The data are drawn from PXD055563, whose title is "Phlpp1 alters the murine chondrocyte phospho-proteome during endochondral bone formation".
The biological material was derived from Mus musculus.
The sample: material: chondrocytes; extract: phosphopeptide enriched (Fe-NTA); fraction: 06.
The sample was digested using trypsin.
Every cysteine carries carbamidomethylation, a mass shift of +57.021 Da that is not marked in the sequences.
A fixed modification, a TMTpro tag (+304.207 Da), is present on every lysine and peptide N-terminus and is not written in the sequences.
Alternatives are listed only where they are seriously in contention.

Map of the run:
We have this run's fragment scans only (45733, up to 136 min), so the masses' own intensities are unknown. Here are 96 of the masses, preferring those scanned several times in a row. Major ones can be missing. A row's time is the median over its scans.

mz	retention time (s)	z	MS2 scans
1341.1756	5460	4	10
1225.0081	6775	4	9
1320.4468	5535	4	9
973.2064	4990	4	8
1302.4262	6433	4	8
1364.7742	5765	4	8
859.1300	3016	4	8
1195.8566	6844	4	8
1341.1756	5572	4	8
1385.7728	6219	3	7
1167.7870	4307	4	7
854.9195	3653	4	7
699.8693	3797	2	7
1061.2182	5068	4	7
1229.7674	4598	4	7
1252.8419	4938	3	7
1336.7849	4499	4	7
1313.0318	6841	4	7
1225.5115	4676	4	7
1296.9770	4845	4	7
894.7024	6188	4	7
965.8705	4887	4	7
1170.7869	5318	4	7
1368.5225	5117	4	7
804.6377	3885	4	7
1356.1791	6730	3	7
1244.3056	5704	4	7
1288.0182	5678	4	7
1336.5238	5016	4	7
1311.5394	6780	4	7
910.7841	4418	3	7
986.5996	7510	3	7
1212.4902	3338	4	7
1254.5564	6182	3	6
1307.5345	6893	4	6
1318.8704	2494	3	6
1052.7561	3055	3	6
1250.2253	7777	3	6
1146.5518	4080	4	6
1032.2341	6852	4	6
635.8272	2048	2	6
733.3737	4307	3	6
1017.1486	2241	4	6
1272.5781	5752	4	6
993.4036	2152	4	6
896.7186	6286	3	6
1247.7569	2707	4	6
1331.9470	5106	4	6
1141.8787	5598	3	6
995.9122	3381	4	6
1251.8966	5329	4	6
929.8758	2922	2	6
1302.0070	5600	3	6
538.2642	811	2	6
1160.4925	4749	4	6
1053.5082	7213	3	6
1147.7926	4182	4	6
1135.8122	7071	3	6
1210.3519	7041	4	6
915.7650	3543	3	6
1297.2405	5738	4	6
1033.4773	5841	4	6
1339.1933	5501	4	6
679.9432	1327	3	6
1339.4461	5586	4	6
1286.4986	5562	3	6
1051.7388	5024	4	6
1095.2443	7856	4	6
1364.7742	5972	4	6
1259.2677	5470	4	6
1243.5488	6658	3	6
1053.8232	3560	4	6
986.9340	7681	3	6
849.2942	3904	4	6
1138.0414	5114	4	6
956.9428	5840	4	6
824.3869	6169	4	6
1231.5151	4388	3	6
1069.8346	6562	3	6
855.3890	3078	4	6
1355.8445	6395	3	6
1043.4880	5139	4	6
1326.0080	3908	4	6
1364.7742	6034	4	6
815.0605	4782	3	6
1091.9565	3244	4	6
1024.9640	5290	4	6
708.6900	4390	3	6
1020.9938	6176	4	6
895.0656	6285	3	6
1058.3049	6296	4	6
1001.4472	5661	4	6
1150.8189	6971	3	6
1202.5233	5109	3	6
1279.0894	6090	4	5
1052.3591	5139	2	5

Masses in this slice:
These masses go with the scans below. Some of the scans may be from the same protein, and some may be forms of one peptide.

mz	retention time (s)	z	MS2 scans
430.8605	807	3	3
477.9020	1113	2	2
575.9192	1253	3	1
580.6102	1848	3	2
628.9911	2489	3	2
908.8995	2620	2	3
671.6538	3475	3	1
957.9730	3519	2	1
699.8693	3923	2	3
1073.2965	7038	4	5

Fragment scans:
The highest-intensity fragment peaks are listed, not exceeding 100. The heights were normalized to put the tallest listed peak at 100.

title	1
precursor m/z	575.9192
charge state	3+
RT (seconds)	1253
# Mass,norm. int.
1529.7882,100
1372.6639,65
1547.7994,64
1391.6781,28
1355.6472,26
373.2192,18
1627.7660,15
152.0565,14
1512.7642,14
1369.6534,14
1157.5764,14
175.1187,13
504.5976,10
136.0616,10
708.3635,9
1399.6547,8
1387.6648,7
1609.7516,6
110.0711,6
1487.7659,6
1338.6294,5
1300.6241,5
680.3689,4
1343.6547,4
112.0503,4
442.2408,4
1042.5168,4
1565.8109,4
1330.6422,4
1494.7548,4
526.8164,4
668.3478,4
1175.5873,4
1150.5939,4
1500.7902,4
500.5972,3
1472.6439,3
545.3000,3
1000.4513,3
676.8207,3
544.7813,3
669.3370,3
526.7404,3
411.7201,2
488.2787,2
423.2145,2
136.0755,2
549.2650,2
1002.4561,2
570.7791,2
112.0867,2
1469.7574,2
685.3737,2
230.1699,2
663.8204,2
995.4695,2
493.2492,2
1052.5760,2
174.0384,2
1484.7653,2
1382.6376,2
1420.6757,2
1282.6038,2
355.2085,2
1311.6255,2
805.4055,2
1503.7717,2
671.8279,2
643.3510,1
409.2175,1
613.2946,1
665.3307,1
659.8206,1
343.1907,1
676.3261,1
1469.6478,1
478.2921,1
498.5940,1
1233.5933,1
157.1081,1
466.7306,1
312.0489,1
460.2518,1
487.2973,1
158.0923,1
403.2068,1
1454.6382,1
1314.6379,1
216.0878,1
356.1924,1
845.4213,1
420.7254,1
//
Interpreted peaks: H immonium (110.0711), R-NH3 immonium (112.0867), Y immonium (136.0755), y1-H2O (157.1081), y1-NH3 (158.0923), y1 (175.1187), y6-H3PO4(2+) (343.1907), y3-H2O (355.2085), y3-NH3 (356.1924), y3 (373.2192), y7-H3PO4(2+) (411.7201), b6-H3PO4(2+) (423.2145), y4-H3PO4 (442.2408), b7-H3PO4(2+) (466.7306), b3-H3PO4 (488.2787), y8-H3PO4(2+) (493.2492), b8-H3PO4(2+) (544.7813), b4-H3PO4 (545.3000), y6-H3PO4 (685.3737), b5-H3PO4 (708.3635), b6-H3PO4 (845.4213), y9-H3PO4 (1042.5168)
Proposed peptides:
- GGS[Phospho]GYHSRS[Phospho]PTR - strong, 85%
Protein: Serine/arginine repetitive matrix protein 2 (Srrm2, Q8BTI8)

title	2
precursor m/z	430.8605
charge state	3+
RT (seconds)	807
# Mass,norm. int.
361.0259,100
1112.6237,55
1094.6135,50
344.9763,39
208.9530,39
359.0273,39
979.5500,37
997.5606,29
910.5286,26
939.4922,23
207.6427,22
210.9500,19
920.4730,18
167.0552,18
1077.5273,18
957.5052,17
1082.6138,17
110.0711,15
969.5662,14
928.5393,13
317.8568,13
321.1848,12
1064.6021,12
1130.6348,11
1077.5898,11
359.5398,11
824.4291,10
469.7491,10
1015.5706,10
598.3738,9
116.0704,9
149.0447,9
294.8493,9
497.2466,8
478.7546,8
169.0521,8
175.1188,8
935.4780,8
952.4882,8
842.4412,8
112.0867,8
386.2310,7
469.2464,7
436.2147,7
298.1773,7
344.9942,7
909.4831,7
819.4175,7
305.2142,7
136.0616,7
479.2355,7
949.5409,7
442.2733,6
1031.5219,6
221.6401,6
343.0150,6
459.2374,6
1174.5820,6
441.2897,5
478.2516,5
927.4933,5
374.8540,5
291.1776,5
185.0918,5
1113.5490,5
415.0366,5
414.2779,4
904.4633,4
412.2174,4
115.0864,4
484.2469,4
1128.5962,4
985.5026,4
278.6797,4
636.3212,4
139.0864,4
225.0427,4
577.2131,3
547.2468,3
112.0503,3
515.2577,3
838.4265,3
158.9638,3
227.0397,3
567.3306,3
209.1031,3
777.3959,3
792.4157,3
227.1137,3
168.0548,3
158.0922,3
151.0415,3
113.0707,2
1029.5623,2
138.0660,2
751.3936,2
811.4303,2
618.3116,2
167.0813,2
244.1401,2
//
Interpreted peaks: H immonium (110.0711), R-NH3 immonium (112.0867), y1 (116.0704), y2-H3PO4 (185.0918), b1(2+) (221.6401), b2-NH3(2+) (291.1776), whole tag (305.2142), a1 (414.2779), b1 (442.2733), b2 (598.3738), b5-H3PO4 (910.5286), b6-H3PO4 (1077.5273)
Proposed peptides:
- HRS[Phospho]SRS[Phospho]P - weak, 45%
- HRSS[Phospho]RS[Phospho]P - weak, 40%
Protein: Serine/arginine repetitive matrix protein 2 (Srrm2, Q8BTI8), if the peptide is right

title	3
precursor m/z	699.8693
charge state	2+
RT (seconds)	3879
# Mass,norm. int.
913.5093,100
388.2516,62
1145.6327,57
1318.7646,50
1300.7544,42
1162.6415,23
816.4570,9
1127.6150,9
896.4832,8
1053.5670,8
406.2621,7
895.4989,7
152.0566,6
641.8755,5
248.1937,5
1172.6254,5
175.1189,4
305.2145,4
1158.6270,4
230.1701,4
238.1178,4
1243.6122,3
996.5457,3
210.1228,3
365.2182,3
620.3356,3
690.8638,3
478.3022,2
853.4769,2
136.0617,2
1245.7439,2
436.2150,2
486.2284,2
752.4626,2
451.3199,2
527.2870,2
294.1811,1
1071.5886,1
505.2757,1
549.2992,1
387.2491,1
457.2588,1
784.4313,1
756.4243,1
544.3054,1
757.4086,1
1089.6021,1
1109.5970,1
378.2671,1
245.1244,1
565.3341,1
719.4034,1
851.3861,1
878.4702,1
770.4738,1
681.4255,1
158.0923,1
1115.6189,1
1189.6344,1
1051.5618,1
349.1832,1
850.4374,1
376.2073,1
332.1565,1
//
Interpreted peaks: y1-NH3 (158.0923), y1 (175.1189), y2-NH3 (245.1244), int. PPV (294.1811), whole tag (305.2145), y3-NH3 (332.1565), y3 (349.1832), int. PPVA (365.2182), y4 (436.2150), y9(2+) (457.2588), int. PPVAL (478.3022), b1 (486.2284), y5 (549.2992), int. PPVALS (565.3341), y6 (620.3356), b4-H3PO4 (681.4255), precursor-H2O(2+) (690.8638), y7 (719.4034), b5-H3PO4 (752.4626), y8 (816.4570), b5 (850.4374), y9-H2O (895.4989), y9-NH3 (896.4832), y9 (913.5093)
Proposed peptides:
- T[Phospho]PPVALSSSR - very strong, 99%
Protein: Serine/arginine repetitive matrix protein 2 (Srrm2, Q8BTI8)

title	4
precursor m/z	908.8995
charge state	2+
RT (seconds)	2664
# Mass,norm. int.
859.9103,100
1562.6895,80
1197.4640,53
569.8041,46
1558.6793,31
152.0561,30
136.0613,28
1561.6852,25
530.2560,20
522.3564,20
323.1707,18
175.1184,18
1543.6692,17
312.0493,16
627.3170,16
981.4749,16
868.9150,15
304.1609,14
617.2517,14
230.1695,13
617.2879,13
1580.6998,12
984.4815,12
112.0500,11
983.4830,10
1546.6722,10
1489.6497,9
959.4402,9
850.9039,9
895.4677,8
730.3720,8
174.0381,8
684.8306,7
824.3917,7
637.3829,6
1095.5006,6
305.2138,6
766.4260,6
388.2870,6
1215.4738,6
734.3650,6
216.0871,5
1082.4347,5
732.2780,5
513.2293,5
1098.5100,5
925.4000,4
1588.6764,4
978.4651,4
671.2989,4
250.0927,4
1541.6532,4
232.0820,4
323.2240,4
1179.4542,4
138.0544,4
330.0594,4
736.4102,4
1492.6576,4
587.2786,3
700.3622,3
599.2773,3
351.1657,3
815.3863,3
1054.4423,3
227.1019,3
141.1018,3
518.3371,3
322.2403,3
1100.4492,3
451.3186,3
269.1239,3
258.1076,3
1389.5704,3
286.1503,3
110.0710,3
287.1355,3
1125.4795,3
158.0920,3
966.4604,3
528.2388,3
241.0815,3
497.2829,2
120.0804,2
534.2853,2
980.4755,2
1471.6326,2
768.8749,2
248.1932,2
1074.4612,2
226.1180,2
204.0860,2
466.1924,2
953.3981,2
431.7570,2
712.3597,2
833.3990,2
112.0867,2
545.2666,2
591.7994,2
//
Interpreted peaks: no ion series assigned
Proposed peptides: not identified

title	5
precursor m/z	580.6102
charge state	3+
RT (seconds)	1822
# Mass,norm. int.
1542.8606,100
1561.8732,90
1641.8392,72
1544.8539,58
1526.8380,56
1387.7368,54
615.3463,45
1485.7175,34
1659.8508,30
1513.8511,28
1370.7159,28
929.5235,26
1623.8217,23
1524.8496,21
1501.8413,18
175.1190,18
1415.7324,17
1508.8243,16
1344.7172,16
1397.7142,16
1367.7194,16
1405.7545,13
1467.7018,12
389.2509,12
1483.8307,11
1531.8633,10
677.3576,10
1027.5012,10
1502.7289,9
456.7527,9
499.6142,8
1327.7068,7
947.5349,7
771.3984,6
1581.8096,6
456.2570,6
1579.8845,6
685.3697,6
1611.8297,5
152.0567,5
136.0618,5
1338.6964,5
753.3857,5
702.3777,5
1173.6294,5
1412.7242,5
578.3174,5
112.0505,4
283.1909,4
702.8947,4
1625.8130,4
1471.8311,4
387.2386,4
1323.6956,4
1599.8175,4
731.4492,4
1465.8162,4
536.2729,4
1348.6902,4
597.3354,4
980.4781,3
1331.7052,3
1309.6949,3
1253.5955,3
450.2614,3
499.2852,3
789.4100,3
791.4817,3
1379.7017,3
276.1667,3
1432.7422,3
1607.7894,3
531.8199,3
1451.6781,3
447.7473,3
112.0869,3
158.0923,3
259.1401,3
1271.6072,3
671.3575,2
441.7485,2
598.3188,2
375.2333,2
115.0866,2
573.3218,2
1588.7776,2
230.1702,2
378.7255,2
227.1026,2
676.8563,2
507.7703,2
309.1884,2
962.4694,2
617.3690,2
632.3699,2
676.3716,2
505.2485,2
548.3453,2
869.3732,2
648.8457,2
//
Interpreted peaks: R-NH3 immonium (112.0869), y1-NH3 (158.0923), y1 (175.1190), y2-NH3 (259.1401), y2 (276.1667), b3-H3PO4(2+) (309.1884), b4-H3PO4(2+) (387.2386), y3 (389.2509), b2 (548.3453), y5-H2O (597.3354), y5-NH3 (598.3188), y5 (615.3463), b3-H3PO4 (617.3690), y6 (702.3777), y7-H3PO4 (771.3984), y7 (869.3732), b6-H3PO4 (1027.5012), b8-H3PO4 (1253.5955)
Proposed peptides:
- RSS[Phospho]RS[Phospho]SPELTR - weak, 40%
- RSS[Phospho]RSS[Phospho]PELTR - very weak, 20%
- RS[Phospho]SRS[Phospho]SPELTR - very weak, 20%
- RS[Phospho]SRSS[Phospho]PELTR - very weak, 10%
Protein: Serine/arginine repetitive matrix protein 2 (Srrm2, Q8BTI8)

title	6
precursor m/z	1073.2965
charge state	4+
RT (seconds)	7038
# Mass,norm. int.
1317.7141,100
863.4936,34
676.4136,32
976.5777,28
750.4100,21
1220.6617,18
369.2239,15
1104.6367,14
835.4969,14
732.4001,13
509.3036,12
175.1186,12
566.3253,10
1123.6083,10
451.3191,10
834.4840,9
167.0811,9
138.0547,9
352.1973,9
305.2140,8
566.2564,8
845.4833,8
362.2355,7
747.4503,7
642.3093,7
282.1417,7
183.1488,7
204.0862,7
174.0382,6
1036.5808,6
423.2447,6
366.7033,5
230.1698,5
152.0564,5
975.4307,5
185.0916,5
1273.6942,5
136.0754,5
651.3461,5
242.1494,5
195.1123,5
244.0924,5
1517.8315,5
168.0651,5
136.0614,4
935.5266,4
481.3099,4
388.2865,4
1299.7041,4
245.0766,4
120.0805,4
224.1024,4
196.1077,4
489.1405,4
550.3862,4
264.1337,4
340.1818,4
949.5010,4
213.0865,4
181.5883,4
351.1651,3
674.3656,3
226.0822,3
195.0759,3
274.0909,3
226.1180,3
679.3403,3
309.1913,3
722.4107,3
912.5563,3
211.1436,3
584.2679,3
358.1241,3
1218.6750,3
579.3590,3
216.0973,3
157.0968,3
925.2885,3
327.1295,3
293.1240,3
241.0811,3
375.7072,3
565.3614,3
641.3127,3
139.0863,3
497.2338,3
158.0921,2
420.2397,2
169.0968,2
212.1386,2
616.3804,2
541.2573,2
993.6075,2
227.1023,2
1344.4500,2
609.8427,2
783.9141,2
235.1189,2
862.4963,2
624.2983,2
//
Interpreted peaks: F immonium (120.0805), Y immonium (136.0754), int. PS-CO (157.0968), y1-NH3 (158.0921), int. PS-H2O (167.0811), int. AP (169.0968), y1 (175.1186), int. IP-CO (183.1488), int. PS (185.0916), int. PP (195.1123), int. IP (211.1436), int. SQ (216.0973), int. NE-H2O (226.0822), int. LQ (242.1494), int. NE (244.0924), whole tag (305.2140), y3-NH3 (352.1973), b1 (362.2355), y3 (369.2239), a2 (481.3099), int. PPSSQ (497.2338), b2 (509.3036), b3 (566.3253), y5 (579.3590), int. PPSSQS (584.2679), y6 (676.4136), a5 (722.4107), b5-H2O (732.4001), y7 (747.4503), b5 (750.4100), y8 (834.4840), a6 (835.4969), b6-H2O (845.4833), b6 (863.4936), y9 (935.5266), b7 (976.5777), y10 (1036.5808), b8 (1104.6367), y11 (1123.6083), b9 (1218.6750), y12 (1220.6617), y13-H2O (1299.7041), y13 (1317.7141), y15 (1517.8315)
Proposed peptides:
- GFGPSILQNETYGAILSGS[Phospho]PPSSQSIPPSTTSAPPLPPR - weak, 50%
- GFGPSILQNETYGAILSGSPPS[Phospho]SQSIPPSTTSAPPLPPR - very weak, 10%
- GFGPSILQNETYGAILS[Phospho]GSPPSSQSIPPSTTSAPPLPPR - very weak, 10%
- GFGPSILQNETYGAILSGSPPSS[Phospho]QSIPPSTTSAPPLPPR - very weak, 10%
Protein: Arf-GAP with SH3 domain, ANK repeat and PH domain-containing protein 2 (Asap2, Q7SIG6), if the peptide is right

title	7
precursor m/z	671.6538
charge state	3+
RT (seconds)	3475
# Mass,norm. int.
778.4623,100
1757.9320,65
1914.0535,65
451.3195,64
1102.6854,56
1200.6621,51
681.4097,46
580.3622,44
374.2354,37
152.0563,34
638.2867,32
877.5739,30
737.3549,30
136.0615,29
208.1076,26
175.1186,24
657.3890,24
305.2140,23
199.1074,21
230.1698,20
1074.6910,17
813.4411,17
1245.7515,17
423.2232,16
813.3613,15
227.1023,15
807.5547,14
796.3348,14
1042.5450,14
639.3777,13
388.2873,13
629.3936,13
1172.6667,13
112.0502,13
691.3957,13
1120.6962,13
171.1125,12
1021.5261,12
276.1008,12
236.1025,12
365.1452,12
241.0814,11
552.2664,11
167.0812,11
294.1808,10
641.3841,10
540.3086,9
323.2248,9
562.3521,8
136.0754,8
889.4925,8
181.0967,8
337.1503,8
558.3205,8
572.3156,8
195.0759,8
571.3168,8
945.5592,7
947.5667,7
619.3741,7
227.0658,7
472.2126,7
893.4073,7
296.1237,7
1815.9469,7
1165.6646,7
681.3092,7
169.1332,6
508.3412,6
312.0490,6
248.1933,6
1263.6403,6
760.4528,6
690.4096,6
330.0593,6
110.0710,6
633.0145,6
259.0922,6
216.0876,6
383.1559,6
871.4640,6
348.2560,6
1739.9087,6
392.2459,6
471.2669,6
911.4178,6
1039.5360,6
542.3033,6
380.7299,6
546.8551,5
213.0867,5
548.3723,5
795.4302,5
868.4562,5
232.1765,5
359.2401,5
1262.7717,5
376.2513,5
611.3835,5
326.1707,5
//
Interpreted peaks: whole tag (305.2140), y4-H2O(2+) (380.7299), y1 (451.3195), b1 (472.2126), b3-H3PO4 (558.3205), y2-H2O (562.3521), y2 (580.3622), b3-H2O (638.2867), b4-H3PO4 (657.3890), y3 (681.4097), b4-H2O (737.3549), y4-H2O (760.4528), y4 (778.4623), y5-H2O (889.4925), b6-H3PO4 (911.4178)
Proposed peptides:
- S[Phospho]PSVSS[Phospho]PEPTEK - moderate, 65%
- S[Phospho]PSVS[Phospho]SPEPTEK - very weak, 35%
Protein: Serine/arginine repetitive matrix protein 2 (Srrm2, Q8BTI8)

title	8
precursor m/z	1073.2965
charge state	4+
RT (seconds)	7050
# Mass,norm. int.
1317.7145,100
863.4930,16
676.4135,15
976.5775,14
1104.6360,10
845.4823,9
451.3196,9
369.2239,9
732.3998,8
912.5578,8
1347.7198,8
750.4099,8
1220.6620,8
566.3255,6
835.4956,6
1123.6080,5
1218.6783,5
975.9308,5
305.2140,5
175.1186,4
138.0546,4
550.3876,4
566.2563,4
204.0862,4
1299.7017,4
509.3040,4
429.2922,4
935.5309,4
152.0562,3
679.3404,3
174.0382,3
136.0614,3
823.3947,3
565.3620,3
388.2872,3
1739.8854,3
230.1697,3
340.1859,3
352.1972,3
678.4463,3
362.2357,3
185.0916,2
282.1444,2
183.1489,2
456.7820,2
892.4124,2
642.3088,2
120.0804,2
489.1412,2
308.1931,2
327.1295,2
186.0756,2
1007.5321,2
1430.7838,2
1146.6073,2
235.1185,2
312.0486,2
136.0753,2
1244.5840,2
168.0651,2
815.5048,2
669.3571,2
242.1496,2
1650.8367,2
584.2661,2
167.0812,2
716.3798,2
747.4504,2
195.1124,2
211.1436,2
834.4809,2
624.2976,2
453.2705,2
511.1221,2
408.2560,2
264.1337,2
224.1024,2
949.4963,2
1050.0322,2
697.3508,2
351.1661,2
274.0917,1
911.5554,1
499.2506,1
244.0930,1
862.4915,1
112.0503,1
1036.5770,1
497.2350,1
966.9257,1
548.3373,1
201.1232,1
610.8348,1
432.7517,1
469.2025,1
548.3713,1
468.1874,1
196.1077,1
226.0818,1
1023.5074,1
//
Interpreted peaks: F immonium (120.0804), Y immonium (136.0753), int. PS-H2O (167.0812), y1 (175.1186), int. IP-CO (183.1489), int. PS (185.0916), int. PP (195.1124), int. SI (201.1232), int. IP (211.1436), int. NE-H2O (226.0818), int. LQ (242.1496), int. NE (244.0930), int. PPS-H2O (264.1337), int. PPS (282.1444), whole tag (305.2140), y3-NH3 (352.1972), b1 (362.2357), y3 (369.2239), int. PPSSQ (497.2350), b2 (509.3040), b3 (566.3255), int. PPSSQS (584.2661), y12(2+) (610.8348), y6 (676.4135), b5-H2O (732.3998), y7 (747.4504), b5 (750.4099), y8 (834.4809), a6 (835.4956), b6-H2O (845.4823), b6 (863.4930), y9 (935.5309), b7 (976.5775), y20(2+) (1007.5321), y10 (1036.5770), b8 (1104.6360), y11 (1123.6080), b9 (1218.6783), y12 (1220.6620), y13-H2O (1299.7017), y13 (1317.7145), b10 (1347.7198), b13-H2O (1650.8367), b14 (1739.8854)
Proposed peptides:
- GFGPSILQNETYGAILSGS[Phospho]PPSSQSIPPSTTSAPPLPPR - moderate, 65%
- GFGPSILQNETYGAILS[Phospho]GSPPSSQSIPPSTTSAPPLPPR - very weak, 15%
Protein: Arf-GAP with SH3 domain, ANK repeat and PH domain-containing protein 2 (Asap2, Q7SIG6), if the peptide is right

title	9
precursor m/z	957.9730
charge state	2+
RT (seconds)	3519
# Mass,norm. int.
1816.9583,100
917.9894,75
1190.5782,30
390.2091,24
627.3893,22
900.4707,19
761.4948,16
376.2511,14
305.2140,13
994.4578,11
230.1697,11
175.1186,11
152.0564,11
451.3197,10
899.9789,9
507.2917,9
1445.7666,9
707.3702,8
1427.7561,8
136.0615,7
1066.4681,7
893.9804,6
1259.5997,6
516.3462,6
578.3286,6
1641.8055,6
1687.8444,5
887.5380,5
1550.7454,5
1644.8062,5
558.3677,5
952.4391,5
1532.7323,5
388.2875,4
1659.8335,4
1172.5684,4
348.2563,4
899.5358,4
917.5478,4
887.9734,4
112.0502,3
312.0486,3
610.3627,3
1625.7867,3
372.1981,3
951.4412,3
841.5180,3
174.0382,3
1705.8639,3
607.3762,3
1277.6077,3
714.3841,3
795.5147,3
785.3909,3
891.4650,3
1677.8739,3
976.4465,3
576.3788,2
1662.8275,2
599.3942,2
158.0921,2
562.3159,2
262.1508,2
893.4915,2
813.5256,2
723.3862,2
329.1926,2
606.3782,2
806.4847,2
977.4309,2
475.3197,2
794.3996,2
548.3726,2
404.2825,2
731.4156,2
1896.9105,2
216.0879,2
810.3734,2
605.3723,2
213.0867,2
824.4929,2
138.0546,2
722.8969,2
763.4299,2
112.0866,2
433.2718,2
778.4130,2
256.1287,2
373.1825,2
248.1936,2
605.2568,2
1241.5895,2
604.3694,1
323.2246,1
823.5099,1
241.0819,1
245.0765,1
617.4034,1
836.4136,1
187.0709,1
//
Interpreted peaks: R-NH3 immonium (112.0866), y1-NH3 (158.0921), y1 (175.1186), int. PSA (256.1287), y2 (262.1508), whole tag (305.2140), y3-H2O (372.1981), y3-NH3 (373.1825), y3 (390.2091), b2 (558.3677), int. PSAFSD (605.2568), b3-H3PO4 (627.3893), b11-H3PO4(2+) (714.3841), b12-H3PO4(2+) (778.4130), y7 (810.3734), b5-H3PO4 (823.5099), y9-H2O (976.4465), y9-NH3 (977.4309), y9 (994.4578), y11-H2O (1172.5684), y11 (1190.5782), y12-H3PO4 (1259.5997), b11-H3PO4 (1427.7561)
Proposed peptides:
- PRS[Phospho]PVPSAFSDQSR - very strong, 99%
Protein: Serine/arginine repetitive matrix protein 2 (Srrm2, Q8BTI8)

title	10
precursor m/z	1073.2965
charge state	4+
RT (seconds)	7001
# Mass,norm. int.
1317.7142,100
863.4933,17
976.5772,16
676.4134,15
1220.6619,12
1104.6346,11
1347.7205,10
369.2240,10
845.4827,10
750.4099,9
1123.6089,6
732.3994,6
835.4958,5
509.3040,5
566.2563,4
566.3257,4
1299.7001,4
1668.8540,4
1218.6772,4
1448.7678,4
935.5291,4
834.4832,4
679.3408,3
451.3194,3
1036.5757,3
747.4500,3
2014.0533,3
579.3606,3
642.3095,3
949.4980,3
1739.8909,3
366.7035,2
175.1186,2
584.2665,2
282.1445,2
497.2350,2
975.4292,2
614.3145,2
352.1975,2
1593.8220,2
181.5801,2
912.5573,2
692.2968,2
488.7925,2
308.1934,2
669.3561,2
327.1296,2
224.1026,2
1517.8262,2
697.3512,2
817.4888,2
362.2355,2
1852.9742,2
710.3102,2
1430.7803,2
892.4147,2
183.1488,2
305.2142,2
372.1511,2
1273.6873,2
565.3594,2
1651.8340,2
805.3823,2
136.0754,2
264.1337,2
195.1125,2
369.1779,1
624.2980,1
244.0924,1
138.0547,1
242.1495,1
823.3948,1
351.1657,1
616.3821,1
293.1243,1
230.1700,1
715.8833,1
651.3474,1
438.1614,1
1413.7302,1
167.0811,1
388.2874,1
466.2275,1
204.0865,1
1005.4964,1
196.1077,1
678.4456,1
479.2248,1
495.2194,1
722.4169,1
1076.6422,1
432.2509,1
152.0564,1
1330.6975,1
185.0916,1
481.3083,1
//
Interpreted peaks: Y immonium (136.0754), int. PS-H2O (167.0811), y1 (175.1186), int. PS (185.0916), int. PP (195.1125), int. LQ (242.1495), int. NE (244.0924), int. PPS-H2O (264.1337), int. PPS (282.1445), whole tag (305.2142), y3-NH3 (352.1975), b1 (362.2355), int. PPSS (369.1779), y3 (369.2240), int. QNE (372.1511), a2 (481.3083), int. PPSSQ (497.2350), b2 (509.3040), b3 (566.3257), y5 (579.3606), int. PPSSQS (584.2665), y6 (676.4134), a5 (722.4169), b5-H2O (732.3994), y7 (747.4500), b5 (750.4099), y8 (834.4832), a6 (835.4958), b6-H2O (845.4827), b6 (863.4933), y9 (935.5291), b7 (976.5772), y10 (1036.5757), a8 (1076.6422), b8 (1104.6346), y11 (1123.6089), b9 (1218.6772), y12 (1220.6619), y13-H2O (1299.7001), y13 (1317.7142), b10-NH3 (1330.6975), b10 (1347.7205), b11 (1448.7678), y15 (1517.8262), b12-H2O (1593.8220), b13-NH3 (1651.8340), b13 (1668.8540), b14 (1739.8909), b15 (1852.9742), y20 (2014.0533)
Proposed peptides:
- GFGPSILQNETYGAILSGS[Phospho]PPSSQSIPPSTTSAPPLPPR - moderate, 65%
- GFGPSILQNETYGAILS[Phospho]GSPPSSQSIPPSTTSAPPLPPR - very weak, 20%
- GFGPSILQNETYGAILSGSPPS[Phospho]SQSIPPSTTSAPPLPPR - very weak, 5%
- GFGPSILQNETYGAILSGSPPSS[Phospho]QSIPPSTTSAPPLPPR - very weak, 5%
Protein: Arf-GAP with SH3 domain, ANK repeat and PH domain-containing protein 2 (Asap2, Q7SIG6)

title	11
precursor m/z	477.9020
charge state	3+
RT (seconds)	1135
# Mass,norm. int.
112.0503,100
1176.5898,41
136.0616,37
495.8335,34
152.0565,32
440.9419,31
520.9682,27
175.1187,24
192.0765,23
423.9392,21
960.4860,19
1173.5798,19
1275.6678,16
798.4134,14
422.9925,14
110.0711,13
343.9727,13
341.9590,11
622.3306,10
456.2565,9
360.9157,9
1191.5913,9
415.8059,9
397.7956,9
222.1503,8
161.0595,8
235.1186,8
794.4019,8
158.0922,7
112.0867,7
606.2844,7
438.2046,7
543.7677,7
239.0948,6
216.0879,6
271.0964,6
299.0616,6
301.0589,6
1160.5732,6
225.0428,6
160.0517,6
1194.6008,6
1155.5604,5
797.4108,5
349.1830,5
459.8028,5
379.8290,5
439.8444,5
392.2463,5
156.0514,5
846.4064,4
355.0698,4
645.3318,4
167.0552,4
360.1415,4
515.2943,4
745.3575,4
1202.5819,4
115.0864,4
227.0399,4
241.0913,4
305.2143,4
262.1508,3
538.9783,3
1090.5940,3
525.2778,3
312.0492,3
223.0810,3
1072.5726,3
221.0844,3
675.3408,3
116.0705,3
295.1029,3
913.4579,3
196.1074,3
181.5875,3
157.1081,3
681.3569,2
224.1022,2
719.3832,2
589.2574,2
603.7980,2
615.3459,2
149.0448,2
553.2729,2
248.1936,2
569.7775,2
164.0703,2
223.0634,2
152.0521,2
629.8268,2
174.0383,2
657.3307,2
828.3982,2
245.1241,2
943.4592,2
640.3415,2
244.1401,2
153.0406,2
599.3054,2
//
Interpreted peaks: R-NH3 immonium (112.0867), y1-H2O (157.1081), y1-NH3 (158.0922), y1 (175.1187), y2-H2O (244.1401), y2-NH3 (245.1241), y2 (262.1508), whole tag (305.2143), y3 (349.1830), y5-NH3 (589.2574), y5 (606.2844), y6-NH3 (745.3575), y7-NH3 (846.4064), y8-NH3 (943.4592), y8 (960.4860), b7-H3PO4 (1072.5726)
Proposed peptides:
- S[Phospho]PTRQESSR - strong, 90%
Protein: Serine/arginine repetitive matrix protein 2 (Srrm2, Q8BTI8)

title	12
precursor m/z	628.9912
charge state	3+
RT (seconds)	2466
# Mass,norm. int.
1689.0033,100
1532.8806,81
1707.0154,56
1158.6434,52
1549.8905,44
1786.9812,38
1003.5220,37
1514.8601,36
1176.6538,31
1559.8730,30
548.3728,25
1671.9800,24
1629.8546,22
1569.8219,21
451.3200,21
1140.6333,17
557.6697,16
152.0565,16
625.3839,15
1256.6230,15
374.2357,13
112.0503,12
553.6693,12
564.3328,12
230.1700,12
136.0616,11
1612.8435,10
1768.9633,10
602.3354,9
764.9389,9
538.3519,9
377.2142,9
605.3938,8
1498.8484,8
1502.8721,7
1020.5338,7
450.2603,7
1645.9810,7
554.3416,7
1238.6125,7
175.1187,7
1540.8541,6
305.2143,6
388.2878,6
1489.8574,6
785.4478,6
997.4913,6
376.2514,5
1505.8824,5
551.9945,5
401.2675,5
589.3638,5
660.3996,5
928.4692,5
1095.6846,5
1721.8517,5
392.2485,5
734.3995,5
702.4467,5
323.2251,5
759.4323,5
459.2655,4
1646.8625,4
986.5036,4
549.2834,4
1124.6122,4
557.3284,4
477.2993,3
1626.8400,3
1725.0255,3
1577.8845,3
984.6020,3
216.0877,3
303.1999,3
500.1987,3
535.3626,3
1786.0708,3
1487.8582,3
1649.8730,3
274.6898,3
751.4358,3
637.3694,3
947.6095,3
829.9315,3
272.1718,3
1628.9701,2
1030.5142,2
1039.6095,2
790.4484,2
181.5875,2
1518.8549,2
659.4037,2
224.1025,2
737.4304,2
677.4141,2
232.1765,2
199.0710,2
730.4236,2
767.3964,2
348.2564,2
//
Interpreted peaks: y2(2+) (274.6898), whole tag (305.2143), y1 (451.3200), y2 (548.3728), y3-H2O (659.4037), y3 (677.4141), b5 (928.4692), b6-H3PO4 (997.4913)
Proposed peptides:
- RGSRS[Phospho]S[Phospho]IEPK - weak, 45%
- RGS[Phospho]RSS[Phospho]IEPK - very weak, 30%
- RGS[Phospho]RS[Phospho]SIEPK - very weak, 15%
Protein: Serine/arginine repetitive matrix protein 2 (Srrm2, Q8BTI8)

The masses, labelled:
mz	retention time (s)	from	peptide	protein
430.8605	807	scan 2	HRS[Phospho]SRS[Phospho]P (only a guess)	Srrm2, if the peptide is right
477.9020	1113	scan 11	S[Phospho]PTRQESSR	Srrm2
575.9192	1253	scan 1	GGS[Phospho]GYHSRS[Phospho]PTR	Srrm2
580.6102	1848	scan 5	RSS[Phospho]RS[Phospho]SPELTR (site uncertain)	Srrm2
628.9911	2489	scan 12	RGSRS[Phospho]S[Phospho]IEPK (site uncertain)	Srrm2
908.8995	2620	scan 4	unassigned	-
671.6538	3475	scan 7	S[Phospho]PSVSS[Phospho]PEPTEK (site uncertain)	Srrm2
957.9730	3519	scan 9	PRS[Phospho]PVPSAFSDQSR	Srrm2
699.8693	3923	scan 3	T[Phospho]PPVALSSSR	Srrm2
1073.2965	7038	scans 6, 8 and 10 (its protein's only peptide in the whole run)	GFGPSILQNETYGAILSGS[Phospho]PPSSQSIPPSTTSAPPLPPR (site uncertain)	Asap2 (rests on one peptide)

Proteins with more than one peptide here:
- Scans 1, 3, 5, 7, 9, 11 and 12: 7 peptides of Serine/arginine repetitive matrix protein 2 (Srrm2, Q8BTI8). These scans cover residues 1626-1635, 1645-1655, 1683-1694, 1772-1788, 2056-2065 and 2402-2415 of its 2703 residues. Scan 2 may belong here too.